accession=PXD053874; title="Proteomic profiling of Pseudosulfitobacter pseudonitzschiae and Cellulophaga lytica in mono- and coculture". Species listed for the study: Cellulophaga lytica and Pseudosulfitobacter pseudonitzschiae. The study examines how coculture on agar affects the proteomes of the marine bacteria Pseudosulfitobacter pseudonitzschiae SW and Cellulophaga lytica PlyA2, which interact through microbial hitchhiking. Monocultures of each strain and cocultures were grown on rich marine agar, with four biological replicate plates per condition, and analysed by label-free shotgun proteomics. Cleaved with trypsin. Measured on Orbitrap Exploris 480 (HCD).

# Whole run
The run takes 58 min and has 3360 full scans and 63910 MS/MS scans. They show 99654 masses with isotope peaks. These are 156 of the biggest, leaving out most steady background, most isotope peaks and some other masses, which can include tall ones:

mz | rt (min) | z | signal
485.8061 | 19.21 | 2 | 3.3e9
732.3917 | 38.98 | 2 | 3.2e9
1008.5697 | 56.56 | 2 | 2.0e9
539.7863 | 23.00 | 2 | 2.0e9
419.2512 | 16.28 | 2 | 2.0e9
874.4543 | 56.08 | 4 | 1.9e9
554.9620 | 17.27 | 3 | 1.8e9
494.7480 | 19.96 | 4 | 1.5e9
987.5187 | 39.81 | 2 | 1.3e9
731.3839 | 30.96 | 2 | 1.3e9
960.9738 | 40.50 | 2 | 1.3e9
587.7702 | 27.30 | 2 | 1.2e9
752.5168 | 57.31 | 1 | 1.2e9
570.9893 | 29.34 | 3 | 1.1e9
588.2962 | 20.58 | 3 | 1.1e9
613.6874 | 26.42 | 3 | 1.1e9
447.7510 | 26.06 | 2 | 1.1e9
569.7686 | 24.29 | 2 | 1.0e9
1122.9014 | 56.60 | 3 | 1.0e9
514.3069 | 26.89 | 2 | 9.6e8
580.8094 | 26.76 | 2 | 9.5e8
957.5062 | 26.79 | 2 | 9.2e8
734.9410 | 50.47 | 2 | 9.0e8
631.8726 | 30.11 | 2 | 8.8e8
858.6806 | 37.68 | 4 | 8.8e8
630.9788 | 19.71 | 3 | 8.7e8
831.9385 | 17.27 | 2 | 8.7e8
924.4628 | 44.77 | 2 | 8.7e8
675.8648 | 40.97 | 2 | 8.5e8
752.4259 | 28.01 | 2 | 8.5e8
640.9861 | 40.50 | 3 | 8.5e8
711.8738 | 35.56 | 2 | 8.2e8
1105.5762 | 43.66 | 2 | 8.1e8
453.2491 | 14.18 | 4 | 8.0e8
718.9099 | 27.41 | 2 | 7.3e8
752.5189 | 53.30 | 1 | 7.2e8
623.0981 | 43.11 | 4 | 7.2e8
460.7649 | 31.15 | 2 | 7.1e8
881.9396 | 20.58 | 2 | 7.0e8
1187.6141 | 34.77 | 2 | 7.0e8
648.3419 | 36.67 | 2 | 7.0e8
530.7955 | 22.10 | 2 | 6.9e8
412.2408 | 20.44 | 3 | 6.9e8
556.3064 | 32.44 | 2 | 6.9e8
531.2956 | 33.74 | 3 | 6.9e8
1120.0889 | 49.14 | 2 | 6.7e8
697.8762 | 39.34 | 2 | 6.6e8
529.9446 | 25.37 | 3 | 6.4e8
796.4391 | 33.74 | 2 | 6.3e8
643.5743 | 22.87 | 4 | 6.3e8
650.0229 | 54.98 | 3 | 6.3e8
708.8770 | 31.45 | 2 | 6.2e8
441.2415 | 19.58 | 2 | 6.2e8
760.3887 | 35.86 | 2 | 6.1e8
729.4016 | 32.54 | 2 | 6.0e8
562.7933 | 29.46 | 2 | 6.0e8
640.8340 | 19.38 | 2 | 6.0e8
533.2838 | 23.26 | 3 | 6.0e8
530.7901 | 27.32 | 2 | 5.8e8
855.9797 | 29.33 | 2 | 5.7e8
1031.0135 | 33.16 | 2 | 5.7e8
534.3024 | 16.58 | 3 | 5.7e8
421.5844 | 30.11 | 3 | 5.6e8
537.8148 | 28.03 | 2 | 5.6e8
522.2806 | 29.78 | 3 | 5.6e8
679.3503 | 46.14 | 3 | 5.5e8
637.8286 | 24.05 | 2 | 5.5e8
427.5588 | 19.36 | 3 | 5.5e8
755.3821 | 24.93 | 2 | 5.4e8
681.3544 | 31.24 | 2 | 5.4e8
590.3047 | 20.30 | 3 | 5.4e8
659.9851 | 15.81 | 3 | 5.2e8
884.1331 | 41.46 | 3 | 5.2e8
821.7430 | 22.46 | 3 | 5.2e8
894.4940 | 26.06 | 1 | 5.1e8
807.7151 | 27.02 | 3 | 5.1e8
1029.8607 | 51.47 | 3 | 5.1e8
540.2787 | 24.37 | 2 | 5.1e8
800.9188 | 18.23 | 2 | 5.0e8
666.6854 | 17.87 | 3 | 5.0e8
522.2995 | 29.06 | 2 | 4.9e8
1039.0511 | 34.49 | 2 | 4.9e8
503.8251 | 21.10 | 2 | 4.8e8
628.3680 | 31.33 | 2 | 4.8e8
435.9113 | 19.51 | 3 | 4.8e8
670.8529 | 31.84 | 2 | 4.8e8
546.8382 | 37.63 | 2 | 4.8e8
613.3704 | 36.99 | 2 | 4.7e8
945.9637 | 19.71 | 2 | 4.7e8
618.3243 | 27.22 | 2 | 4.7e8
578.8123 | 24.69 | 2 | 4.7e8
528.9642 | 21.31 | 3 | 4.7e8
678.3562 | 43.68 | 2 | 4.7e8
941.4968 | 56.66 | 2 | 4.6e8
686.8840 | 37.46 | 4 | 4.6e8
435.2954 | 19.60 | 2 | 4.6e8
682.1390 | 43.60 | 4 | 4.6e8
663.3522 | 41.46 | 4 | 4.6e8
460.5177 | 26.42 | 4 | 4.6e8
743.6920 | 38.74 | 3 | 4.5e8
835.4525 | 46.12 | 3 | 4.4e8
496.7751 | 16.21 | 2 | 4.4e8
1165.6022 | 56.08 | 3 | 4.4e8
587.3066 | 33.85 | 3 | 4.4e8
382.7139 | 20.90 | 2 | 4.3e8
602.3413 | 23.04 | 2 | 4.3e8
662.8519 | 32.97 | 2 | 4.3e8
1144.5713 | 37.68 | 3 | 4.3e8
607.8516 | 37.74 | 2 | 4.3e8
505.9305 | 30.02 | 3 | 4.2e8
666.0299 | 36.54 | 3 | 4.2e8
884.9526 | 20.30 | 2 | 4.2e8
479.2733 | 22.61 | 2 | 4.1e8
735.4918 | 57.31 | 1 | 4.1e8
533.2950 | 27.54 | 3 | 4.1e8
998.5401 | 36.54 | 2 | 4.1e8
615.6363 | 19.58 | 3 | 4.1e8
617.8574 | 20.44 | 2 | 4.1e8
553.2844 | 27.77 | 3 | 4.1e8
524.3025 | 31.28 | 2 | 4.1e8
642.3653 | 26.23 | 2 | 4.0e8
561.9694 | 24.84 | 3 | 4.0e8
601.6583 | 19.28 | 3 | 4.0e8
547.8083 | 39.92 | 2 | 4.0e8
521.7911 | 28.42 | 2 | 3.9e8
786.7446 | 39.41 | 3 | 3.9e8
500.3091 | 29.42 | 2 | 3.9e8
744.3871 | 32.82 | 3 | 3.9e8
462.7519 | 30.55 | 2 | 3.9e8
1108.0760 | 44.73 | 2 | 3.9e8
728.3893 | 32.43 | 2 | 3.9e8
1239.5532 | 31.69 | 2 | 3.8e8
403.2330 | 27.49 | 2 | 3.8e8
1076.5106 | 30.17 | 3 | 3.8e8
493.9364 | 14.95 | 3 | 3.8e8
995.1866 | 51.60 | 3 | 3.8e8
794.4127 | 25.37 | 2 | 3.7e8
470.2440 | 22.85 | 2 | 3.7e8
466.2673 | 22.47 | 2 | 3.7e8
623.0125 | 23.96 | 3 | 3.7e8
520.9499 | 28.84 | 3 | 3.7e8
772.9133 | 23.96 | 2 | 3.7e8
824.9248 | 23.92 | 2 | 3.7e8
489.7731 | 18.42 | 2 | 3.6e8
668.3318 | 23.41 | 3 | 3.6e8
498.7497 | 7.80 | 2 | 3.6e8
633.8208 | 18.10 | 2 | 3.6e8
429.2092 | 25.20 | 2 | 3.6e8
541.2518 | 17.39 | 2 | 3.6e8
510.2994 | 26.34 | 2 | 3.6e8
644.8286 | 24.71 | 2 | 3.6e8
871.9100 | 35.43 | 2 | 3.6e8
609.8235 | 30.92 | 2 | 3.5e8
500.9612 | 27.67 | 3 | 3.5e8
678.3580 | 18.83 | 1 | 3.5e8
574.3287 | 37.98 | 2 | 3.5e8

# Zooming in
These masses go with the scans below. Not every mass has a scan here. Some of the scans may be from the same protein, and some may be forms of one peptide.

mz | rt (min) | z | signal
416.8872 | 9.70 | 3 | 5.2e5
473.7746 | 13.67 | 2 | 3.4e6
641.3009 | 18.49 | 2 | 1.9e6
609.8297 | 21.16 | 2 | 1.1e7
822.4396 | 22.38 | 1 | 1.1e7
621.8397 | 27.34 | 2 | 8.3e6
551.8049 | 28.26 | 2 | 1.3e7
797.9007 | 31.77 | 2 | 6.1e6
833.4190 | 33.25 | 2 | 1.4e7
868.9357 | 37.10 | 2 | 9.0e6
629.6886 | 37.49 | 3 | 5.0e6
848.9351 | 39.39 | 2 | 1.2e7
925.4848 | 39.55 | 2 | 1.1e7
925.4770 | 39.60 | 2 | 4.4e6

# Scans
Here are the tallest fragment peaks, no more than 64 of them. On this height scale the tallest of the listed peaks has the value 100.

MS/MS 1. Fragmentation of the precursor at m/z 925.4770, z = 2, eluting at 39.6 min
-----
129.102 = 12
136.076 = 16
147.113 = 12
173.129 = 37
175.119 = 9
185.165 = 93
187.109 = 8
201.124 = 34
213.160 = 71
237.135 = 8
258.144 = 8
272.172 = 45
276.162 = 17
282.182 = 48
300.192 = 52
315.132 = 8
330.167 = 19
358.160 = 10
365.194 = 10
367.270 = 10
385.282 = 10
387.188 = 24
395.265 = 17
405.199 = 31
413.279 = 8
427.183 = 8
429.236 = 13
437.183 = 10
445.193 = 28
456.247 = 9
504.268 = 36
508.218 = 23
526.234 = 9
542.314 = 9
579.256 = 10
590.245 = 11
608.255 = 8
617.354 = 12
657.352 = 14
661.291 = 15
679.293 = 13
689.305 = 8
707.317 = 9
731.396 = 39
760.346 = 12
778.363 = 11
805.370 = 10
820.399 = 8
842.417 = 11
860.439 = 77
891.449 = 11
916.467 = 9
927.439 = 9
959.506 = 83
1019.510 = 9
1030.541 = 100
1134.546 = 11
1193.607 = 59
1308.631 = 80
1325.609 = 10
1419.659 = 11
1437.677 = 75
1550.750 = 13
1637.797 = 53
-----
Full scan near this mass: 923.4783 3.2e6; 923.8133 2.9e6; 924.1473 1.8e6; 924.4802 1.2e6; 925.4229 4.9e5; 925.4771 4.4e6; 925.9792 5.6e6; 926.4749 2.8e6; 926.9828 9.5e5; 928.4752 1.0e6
Putative peptide: IVSLEDYAVENIVEEK - secure
From: PSP1 domain protein (Celly_1415, F0RHX8)
Peak assignments:
129.102,y1-H2O
136.076,imm(Y)
147.113,y1
173.129,internal SL-CO
185.165,a2
187.109,internal VS
201.124,internal SL
213.160,b2
258.144,y2-H2O
282.182,b3-H2O
300.192,b3
330.167,internal SLE
358.160,internal LED
385.282,a4
387.188,y3-H2O
395.265,b4-H2O
405.199,y3
413.279,b4
429.236,internal VSLE
445.193,internal SLED
456.247,internal VENI
504.268,y4
542.314,b5
617.354,y5
657.352,b6
731.396,y6
842.417,y7-H2O
860.439,y7
891.449,b8
916.467,precursor-H2O^2
959.506,y8
1030.541,y9
1193.607,y10
1308.631,y11
1419.659,y12-H2O
1437.677,y12
1550.750,y13
1637.797,y14

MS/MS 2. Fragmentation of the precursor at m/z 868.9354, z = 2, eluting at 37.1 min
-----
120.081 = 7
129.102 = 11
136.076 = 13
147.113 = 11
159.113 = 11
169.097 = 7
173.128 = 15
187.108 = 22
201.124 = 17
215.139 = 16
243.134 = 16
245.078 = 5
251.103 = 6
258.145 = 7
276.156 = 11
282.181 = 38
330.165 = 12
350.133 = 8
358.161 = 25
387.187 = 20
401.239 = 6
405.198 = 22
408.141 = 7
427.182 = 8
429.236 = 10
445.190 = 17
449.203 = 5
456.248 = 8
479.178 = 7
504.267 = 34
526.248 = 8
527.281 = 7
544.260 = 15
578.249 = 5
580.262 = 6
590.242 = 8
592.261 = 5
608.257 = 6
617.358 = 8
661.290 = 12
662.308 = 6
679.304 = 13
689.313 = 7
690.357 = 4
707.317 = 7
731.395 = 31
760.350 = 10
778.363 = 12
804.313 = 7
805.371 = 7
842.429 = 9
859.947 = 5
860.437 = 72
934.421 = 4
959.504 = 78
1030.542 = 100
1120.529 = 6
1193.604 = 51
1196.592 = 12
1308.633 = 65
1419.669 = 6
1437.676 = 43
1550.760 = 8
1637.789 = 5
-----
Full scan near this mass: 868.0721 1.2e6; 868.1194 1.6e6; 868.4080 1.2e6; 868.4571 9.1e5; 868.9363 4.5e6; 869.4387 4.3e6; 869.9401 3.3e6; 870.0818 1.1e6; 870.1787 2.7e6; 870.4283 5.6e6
Relative to scan 1, this peptide measures about 113.08 Da lighter. The peaks in common include that scan's y7, y8, y9, y10, y11, y12, y13 and y14. Shifted by that mass: that scan's b3 to 187.108 (b2 here), b5 to 429.236 (b4 here), b6 to 544.260 (b5 here), b8 to 778.363 (b7 here).
Putative peptide: VSLEDYAVENIVEEK - secure
From: PSP1 domain protein (Celly_1415, F0RHX8)
Peak assignments:
129.102,y1-H2O
136.076,imm(Y)
147.113,y1
159.113,a2
169.097,b2-H2O
173.128,internal SL-CO
187.108,b2
201.124,internal SL
215.139,internal LE-CO
243.134,internal LE
245.078,internal ED
258.145,y2-H2O
276.156,y2
282.181,b3-H2O
330.165,internal SLE
350.133,internal DYA
358.161,internal LED
387.187,y3-H2O
401.239,a4
405.198,y3
408.141,internal EDY
429.236,b4
445.190,internal SLED
449.203,internal DYAV
456.248,internal VENI
479.178,internal EDYA
504.267,y4
526.248,b5-H2O
544.260,b5
689.313,b6-H2O
731.395,y6
760.350,b7-H2O
778.363,b7
842.429,y7-H2O
860.437,y7
959.504,y8
1030.542,y9
1193.604,y10
1308.633,y11
1419.669,y12-H2O
1437.676,y12
1550.760,y13
1637.789,y14

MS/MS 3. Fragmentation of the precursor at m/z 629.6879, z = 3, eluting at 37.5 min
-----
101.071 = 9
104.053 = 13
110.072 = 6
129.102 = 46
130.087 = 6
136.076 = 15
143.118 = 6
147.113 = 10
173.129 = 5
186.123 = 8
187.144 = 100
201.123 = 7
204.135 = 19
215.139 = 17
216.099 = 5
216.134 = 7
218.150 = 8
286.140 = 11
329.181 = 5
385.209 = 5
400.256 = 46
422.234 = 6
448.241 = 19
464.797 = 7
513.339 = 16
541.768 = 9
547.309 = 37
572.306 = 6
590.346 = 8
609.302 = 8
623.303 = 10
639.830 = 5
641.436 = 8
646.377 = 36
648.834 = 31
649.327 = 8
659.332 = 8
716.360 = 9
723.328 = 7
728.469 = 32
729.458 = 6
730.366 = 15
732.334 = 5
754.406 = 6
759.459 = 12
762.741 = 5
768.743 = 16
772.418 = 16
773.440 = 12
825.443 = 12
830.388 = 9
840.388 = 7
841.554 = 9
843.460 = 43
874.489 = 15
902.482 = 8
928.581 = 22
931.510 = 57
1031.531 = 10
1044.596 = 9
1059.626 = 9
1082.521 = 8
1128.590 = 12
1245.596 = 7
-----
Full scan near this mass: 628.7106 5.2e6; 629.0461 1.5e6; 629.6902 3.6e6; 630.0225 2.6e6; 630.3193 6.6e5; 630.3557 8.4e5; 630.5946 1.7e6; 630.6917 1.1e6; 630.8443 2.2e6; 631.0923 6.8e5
Putative peptide: NTDKLSLAIGDLVVTEAK - secure
From: PSP1 domain protein (Celly_1415, F0RHX8)
Peak assignments:
129.102,y1-H2O
130.087,y1-NH3
147.113,y1
201.123,y2-NH3
216.099,b2
218.150,y2
286.140,internal IGD
329.181,y3-H2O
385.209,internal GDLV
422.234,b8^2
448.241,y4
547.309,y5
572.306,b5
646.377,y6
659.332,b6
754.406,b7-H2O
759.459,y7
772.418,b7
825.443,b8-H2O
843.460,b8
874.489,y8
931.510,y9
1044.596,y10
1128.590,b11

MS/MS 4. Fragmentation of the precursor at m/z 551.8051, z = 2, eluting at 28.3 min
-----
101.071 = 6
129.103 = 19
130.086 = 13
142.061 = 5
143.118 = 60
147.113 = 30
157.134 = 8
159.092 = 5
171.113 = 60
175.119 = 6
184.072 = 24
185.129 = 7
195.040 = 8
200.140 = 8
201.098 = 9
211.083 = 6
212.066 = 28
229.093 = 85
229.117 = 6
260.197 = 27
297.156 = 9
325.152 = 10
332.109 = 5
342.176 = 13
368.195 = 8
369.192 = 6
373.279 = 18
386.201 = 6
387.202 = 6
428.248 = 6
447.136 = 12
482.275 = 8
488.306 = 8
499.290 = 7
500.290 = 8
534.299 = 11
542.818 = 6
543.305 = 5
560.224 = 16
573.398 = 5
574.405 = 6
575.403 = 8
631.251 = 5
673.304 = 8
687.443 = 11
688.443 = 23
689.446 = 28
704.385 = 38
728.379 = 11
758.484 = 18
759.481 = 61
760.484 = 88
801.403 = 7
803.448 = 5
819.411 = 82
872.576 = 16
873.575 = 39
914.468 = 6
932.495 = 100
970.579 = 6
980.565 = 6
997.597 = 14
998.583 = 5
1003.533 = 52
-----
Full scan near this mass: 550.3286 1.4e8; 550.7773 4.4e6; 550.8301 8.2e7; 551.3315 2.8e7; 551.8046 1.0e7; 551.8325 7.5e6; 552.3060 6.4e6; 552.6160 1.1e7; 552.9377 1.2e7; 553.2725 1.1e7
Putative peptide: VALDSEDILK - secure
From: PSP1 domain protein (Celly_1415, F0RHX8)
Peak assignments:
129.103,y1-H2O
130.086,y1-NH3
143.118,a2
147.113,y1
157.134,internal AL-CO
171.113,b2
185.129,internal AL
229.117,internal LD
260.197,y2
332.109,internal DSE
373.279,y3
447.136,internal DSED
488.306,y4
704.385,y6
801.403,y7-H2O
819.411,y7
932.495,y8
1003.533,y9

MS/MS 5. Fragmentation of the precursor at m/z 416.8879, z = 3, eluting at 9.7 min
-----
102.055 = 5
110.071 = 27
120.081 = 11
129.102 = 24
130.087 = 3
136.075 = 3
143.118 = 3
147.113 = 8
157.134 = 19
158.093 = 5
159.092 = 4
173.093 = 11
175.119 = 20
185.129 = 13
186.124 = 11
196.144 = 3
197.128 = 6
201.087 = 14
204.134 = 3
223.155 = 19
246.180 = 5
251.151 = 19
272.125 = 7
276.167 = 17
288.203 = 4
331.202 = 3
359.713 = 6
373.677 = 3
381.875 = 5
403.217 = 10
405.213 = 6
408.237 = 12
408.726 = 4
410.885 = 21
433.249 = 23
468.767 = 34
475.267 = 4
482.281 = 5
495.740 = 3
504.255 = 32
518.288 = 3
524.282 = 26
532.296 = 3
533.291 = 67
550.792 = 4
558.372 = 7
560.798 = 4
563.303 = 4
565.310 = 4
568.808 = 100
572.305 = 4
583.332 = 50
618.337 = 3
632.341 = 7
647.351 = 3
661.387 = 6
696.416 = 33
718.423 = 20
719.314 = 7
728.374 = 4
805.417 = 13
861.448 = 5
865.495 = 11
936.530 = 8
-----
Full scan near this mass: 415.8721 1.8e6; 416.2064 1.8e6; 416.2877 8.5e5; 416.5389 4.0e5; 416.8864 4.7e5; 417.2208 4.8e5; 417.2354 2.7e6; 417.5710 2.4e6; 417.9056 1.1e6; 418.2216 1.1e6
Putative peptide: QIGYRQEAQR - favoured
From: PSP1 domain protein (Celly_1415, F0RHX8), if the peptide is right
Peak assignments:
102.055,imm(E)
136.075,imm(Y)
158.093,y1-NH3
175.119,y1
410.885,precursor-H2O^3
495.740,y8-NH3^2
504.255,y8^2
560.798,y9^2
618.337,b5
728.374,b6-H2O

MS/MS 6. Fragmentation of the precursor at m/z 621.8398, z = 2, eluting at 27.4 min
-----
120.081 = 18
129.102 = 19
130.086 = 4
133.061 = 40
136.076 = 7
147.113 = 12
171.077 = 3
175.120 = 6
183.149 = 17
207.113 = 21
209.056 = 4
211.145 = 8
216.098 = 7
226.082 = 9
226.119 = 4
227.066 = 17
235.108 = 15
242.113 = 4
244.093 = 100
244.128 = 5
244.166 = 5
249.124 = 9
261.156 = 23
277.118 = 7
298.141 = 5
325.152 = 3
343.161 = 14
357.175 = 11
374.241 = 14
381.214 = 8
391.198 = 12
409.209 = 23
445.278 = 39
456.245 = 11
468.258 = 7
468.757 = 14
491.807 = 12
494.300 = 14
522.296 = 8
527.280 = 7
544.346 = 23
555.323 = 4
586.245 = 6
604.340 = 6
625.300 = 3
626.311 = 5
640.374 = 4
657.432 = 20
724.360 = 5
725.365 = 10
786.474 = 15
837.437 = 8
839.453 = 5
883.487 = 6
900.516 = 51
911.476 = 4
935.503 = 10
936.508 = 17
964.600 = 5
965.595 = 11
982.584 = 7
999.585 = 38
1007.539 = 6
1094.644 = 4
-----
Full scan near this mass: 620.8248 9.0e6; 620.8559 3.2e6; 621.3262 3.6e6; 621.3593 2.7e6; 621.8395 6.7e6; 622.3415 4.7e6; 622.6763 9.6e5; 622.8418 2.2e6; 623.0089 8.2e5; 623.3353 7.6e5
Putative peptide: DQVNELVALNK - secure
From: PSP1 domain protein (Celly_1415, F0RHX8)
Peak assignments:
129.102,y1-H2O
130.086,y1-NH3
147.113,y1
216.098,a2
226.082,b2-H2O
227.066,b2-NH3
244.093,b2
244.128,y2-NH3
261.156,y2
325.152,b3-H2O
343.161,b3
357.175,internal NEL
374.241,y3
445.278,y4
456.245,internal VNEL
544.346,y5
555.323,y10-H2O^2
586.245,b5
657.432,y6
786.474,y7
883.487,y8-NH3
900.516,y8
999.585,y9

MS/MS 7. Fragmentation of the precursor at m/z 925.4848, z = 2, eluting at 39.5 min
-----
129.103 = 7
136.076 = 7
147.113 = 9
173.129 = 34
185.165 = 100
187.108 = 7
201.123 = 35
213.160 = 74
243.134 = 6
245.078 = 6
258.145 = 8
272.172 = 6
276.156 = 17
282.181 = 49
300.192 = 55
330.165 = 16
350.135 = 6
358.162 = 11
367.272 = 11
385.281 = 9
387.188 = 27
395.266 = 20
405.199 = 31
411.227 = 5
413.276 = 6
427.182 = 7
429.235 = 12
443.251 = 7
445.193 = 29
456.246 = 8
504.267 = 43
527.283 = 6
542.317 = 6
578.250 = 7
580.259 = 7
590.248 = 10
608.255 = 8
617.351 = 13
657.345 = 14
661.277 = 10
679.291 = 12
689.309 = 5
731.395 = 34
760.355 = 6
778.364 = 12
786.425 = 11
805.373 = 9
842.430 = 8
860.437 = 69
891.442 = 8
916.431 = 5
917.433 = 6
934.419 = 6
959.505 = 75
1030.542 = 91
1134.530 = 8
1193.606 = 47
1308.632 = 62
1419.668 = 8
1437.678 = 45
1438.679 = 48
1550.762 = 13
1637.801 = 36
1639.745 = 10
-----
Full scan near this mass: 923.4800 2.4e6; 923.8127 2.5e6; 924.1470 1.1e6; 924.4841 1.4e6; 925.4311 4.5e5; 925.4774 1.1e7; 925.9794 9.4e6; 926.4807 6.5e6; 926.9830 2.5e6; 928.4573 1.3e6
The same precursor as scan 1 and at about the same time. Recurring here: that scan's y7, y8, y9, y10, y11, y12, y13 and y14.
Putative peptide: IVSLEDYAVENIVEEK - probable
From: PSP1 domain protein (Celly_1415, F0RHX8)
Peak assignments:
129.103,y1-H2O
136.076,imm(Y)
147.113,y1
173.129,internal SL-CO
185.165,a2
187.108,internal VS
201.123,internal SL
213.160,b2
243.134,internal LE
245.078,internal ED
258.145,y2-H2O
276.156,y2
282.181,b3-H2O
300.192,b3
330.165,internal SLE
350.135,internal DYA
358.162,internal LED
385.281,a4
387.188,y3-H2O
395.266,b4-H2O
405.199,y3
413.276,b4
429.235,internal VSLE
445.193,internal SLED
456.246,internal VENI
504.267,y4
542.317,b5
617.351,y5
657.345,b6
731.395,y6
842.430,y7-H2O
860.437,y7
891.442,b8
959.505,y8
1030.542,y9
1193.606,y10
1308.632,y11
1419.668,y12-H2O
1437.678,y12
1438.679,y12+i
1550.762,y13
1637.801,y14

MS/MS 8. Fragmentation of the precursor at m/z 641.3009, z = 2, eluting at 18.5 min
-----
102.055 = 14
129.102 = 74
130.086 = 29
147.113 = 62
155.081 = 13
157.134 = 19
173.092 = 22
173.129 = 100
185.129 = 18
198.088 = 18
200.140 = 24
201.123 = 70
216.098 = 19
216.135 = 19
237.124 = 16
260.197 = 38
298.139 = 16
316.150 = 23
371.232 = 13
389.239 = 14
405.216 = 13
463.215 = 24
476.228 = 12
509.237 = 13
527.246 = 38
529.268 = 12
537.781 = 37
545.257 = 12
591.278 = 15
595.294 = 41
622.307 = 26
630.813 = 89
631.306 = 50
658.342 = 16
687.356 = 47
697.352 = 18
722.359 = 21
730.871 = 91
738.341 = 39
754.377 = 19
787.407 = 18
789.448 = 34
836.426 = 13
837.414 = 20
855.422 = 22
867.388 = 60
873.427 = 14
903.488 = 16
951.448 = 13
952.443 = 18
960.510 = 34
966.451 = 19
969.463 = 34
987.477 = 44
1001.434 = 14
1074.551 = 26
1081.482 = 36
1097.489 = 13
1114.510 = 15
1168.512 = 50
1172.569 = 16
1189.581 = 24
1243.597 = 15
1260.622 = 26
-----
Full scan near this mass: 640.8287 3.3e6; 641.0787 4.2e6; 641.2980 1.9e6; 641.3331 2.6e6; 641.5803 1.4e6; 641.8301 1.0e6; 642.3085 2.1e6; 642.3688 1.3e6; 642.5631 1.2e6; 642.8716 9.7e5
Putative peptide: ISDVEFQGDGSK - secure
From: PSP1 domain protein (Celly_1415, F0RHX8)
Peak assignments:
102.055,imm(E)
129.102,y1-H2O
130.086,y1-NH3
147.113,y1
173.129,a2
201.123,b2
216.135,y2-H2O
298.139,b3-H2O
316.150,b3
463.215,y5
591.278,y6
738.341,y7
867.388,y8
966.451,y9
1081.482,y10
1168.512,y11

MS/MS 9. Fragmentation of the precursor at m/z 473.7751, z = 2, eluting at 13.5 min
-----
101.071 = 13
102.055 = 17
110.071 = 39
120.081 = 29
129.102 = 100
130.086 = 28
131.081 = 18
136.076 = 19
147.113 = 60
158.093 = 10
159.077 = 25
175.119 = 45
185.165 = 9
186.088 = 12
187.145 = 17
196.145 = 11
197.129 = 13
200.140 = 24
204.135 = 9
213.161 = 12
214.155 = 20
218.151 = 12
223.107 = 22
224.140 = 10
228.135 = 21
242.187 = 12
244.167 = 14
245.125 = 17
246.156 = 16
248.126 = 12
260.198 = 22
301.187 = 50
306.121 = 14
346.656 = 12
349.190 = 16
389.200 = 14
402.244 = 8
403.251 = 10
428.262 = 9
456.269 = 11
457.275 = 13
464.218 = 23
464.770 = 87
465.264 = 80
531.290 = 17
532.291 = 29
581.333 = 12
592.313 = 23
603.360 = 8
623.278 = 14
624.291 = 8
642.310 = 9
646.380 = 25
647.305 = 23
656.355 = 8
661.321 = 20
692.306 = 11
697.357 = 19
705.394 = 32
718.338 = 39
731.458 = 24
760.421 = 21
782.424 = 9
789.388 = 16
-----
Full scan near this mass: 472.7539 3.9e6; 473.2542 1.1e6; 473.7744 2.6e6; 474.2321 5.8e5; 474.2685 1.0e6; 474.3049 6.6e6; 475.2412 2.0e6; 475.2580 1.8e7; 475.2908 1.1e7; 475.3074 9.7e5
Putative peptide: QLIKDMAK - secure
From: PSP1 domain protein (Celly_1415, F0RHX8)
Peak assignments:
101.071,a1
129.102,y1-H2O
130.086,y1-NH3
147.113,y1
200.140,y2-H2O
214.155,a2
218.151,y2
224.140,b2-H2O
349.190,y3
464.218,y4
464.770,precursor-H2O^2
465.264,precursor-NH3^2
581.333,b5-NH3
592.313,y5
705.394,y6
782.424,b7-H2O

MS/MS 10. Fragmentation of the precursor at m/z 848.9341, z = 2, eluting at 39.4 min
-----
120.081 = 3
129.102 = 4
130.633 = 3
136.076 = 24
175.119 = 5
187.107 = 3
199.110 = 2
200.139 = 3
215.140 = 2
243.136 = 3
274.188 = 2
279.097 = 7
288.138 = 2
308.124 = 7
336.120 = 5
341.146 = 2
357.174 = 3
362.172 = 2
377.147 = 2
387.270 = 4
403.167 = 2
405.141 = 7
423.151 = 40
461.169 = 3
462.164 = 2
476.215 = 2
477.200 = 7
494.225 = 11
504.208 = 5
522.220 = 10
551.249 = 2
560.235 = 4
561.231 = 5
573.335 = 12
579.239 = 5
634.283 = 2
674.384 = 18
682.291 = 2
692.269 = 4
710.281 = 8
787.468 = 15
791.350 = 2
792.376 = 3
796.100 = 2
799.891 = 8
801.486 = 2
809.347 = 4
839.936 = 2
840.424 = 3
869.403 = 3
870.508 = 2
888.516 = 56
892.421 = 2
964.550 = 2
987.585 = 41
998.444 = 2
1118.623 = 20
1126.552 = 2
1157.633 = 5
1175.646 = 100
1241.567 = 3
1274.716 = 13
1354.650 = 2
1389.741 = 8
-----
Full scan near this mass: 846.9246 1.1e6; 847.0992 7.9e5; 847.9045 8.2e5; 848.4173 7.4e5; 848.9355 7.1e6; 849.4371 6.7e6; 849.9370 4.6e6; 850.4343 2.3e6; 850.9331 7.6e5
Putative peptide: SGYDVGMVTLTGELVR - secure
From: PSP1 domain protein (Celly_1415, F0RHX8)
Peak assignments:
136.076,imm(Y)
175.119,y1
215.140,internal TL
243.136,internal EL
274.188,y2
279.097,internal YD
288.138,internal VGM
308.124,b3
336.120,internal GYD
387.270,y3
403.167,internal DVGM
405.141,b4-H2O
423.151,b4
494.225,a5
504.208,b5-H2O
522.220,b5
551.249,a6
561.231,b6-H2O
573.335,y5
579.239,b6
674.384,y6
682.291,a7
692.269,b7-H2O
710.281,b7
787.468,y7
809.347,b8
840.424,precursor-NH3^2
870.508,y8-H2O
888.516,y8
987.585,y9
1118.623,y10
1157.633,y11-H2O
1175.646,y11
1274.716,y12
1389.741,y13

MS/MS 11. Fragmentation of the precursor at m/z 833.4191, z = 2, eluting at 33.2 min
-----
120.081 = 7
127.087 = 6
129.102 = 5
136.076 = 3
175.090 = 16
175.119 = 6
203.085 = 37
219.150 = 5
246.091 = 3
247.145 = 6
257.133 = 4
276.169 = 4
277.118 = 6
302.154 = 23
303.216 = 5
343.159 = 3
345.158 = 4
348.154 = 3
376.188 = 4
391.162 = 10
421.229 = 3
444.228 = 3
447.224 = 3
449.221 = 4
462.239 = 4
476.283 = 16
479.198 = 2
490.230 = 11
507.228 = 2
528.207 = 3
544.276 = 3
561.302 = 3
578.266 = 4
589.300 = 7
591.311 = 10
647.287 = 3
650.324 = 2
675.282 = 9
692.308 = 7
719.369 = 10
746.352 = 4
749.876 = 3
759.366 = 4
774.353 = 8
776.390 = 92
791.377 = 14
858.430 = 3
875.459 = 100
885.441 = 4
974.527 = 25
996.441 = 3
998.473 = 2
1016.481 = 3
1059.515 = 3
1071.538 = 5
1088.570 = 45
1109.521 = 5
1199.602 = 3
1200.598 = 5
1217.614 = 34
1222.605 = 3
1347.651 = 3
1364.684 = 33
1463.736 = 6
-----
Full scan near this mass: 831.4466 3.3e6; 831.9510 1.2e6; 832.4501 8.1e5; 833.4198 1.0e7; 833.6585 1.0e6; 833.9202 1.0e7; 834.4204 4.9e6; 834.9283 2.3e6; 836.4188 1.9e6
Putative peptide: AMVFENVVGQDSLTR - secure
From: PSP1 domain protein (Celly_1415, F0RHX8)
Peak assignments:
120.081,imm(F)
175.090,a2
175.119,y1
203.085,b2
219.150,internal VF-CO
247.145,internal VF
276.169,y2
277.118,internal FE
302.154,b3
343.159,internal ENV
376.188,internal VFE
391.162,internal FEN
421.229,a4
449.221,b4
476.283,y4
490.230,internal VFEN
507.228,internal MVFE
578.266,b5
591.311,y5
675.282,b6-NH3
692.308,b6
719.369,y6
759.366,y7-NH3
774.353,b7-NH3
776.390,y7
791.377,b7
858.430,y8-NH3
875.459,y8
974.527,y9
1071.538,y10-NH3
1088.570,y10
1199.602,y11-H2O
1200.598,y11-NH3
1217.614,y11
1347.651,y12-NH3
1364.684,y12
Looks chimeric with: MNVVILDFDDNKSR (2+), giving b2 246.091, b3 345.158, b4 444.228, y8 996.441, y9 1109.521, y10 1222.605

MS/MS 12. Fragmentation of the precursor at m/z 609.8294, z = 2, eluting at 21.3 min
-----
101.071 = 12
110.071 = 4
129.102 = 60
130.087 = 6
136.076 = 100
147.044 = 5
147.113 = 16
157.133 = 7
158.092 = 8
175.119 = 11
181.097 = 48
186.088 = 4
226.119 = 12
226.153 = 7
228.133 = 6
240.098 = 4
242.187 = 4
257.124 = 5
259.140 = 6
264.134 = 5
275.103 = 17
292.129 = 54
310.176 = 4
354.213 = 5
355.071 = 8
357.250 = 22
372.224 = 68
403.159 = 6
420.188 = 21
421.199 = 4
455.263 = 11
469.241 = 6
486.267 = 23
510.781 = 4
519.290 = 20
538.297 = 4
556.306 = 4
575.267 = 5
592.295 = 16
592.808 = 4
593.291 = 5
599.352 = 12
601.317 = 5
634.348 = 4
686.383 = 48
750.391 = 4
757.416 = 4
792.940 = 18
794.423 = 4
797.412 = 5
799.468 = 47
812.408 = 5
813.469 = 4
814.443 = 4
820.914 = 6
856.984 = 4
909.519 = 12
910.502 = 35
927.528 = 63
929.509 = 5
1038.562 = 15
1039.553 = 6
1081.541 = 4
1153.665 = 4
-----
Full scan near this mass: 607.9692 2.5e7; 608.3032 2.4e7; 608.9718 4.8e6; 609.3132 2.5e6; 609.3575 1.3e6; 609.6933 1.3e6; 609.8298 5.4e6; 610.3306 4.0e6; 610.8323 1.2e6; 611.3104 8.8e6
Putative peptide: YQQLSLNPQK - secure
From: PSP1 domain protein (Celly_1415, F0RHX8)
Peak assignments:
101.071,imm(Q)
129.102,y1-H2O
130.087,y1-NH3
136.076,imm(Y)
147.113,y1
226.119,internal PQ
228.133,internal LN
257.124,internal QQ
264.134,a2
275.103,b2-NH3
292.129,b2
354.213,y3-H2O
372.224,y3
403.159,b3-NH3
420.188,b3
455.263,y8-H2O^2
469.241,y4-NH3
486.267,y4
519.290,y9-H2O^2
599.352,y5
601.317,precursor-NH3^2
686.383,y6
799.468,y7
909.519,y8-H2O
910.502,y8-NH3
927.528,y8
1038.562,y9-NH3

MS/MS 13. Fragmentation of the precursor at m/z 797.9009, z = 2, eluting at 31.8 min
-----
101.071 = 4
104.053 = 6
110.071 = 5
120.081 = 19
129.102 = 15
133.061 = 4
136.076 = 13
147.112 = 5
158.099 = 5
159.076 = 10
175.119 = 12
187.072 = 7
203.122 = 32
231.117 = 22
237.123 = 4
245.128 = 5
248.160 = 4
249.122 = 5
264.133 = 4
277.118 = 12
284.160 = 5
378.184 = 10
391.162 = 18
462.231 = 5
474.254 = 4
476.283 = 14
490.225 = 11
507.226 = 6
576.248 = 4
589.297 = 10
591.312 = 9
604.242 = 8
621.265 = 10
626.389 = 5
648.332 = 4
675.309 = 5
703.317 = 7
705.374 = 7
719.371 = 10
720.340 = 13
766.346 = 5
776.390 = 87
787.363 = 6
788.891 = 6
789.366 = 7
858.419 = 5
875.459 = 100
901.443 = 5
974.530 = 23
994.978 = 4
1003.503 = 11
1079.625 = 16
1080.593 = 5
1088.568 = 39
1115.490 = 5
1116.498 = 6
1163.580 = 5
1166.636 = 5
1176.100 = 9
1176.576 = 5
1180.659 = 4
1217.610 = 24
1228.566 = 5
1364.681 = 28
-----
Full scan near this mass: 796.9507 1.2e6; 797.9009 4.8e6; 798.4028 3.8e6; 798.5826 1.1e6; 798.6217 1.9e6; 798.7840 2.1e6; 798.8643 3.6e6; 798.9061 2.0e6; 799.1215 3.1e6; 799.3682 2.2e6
Against scan 11, this peptide measures about 71.04 Da lighter. Shared peaks include scan 11's y5, y6, y7, y8, y9, y10, y11 and y12. Shifted by that mass: scan 11's b3 to 231.117 (b2 here), b4 to 378.184 (b3 here), b5 to 507.226 (b4 here), b6 to 621.265 (b5 here), b7 to 720.340 (b6 here).
Putative peptide: MVFENVVGQDSLTR - secure
From: PSP1 domain protein (Celly_1415, F0RHX8)
Peak assignments:
101.071,imm(Q)
104.053,imm(M)
120.081,imm(F)
175.119,y1
203.122,a2
231.117,b2
249.122,internal FE-CO
277.118,internal FE
378.184,b3
391.162,internal FEN
476.283,y4
507.226,b4
591.312,y5
604.242,b5-NH3
621.265,b5
703.317,b6-NH3
719.371,y6
720.340,b6
776.390,y7
788.891,precursor-H2O^2
858.419,b8-H2O
875.459,y8
974.530,y9
1088.568,y10
1217.610,y11
1364.681,y12

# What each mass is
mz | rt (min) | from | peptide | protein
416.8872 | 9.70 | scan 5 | QIGYRQEAQR (uncertain) | PSP1 domain protein (F0RHX8), if the peptide is right
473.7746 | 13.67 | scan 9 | QLIKDMAK | PSP1 domain protein (F0RHX8)
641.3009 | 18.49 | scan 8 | ISDVEFQGDGSK | PSP1 domain protein (F0RHX8)
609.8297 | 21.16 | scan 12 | YQQLSLNPQK | PSP1 domain protein (F0RHX8)
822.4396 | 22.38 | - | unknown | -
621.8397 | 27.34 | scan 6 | DQVNELVALNK | PSP1 domain protein (F0RHX8)
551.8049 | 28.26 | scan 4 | VALDSEDILK | PSP1 domain protein (F0RHX8)
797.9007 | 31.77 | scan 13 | MVFENVVGQDSLTR | PSP1 domain protein (F0RHX8)
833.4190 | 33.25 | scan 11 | AMVFENVVGQDSLTR | PSP1 domain protein (F0RHX8)
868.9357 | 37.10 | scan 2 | VSLEDYAVENIVEEK | PSP1 domain protein (F0RHX8)
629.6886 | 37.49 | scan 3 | NTDKLSLAIGDLVVTEAK | PSP1 domain protein (F0RHX8)
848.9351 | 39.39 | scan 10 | SGYDVGMVTLTGELVR | PSP1 domain protein (F0RHX8)
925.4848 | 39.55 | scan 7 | IVSLEDYAVENIVEEK | PSP1 domain protein (F0RHX8)
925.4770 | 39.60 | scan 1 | IVSLEDYAVENIVEEK | PSP1 domain protein (F0RHX8)

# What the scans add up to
- Scans 1, 2, 3, 4, 6, 7, 8, 9, 10, 11, 12 and 13: 11 peptides of PSP1 domain protein (Celly_1415, F0RHX8). These scans cover residues 66-99, 107-116, 156-167, 182-189, 238-247, 316-326 and 331-361 of its 451 residues. Scan 5 may belong here too.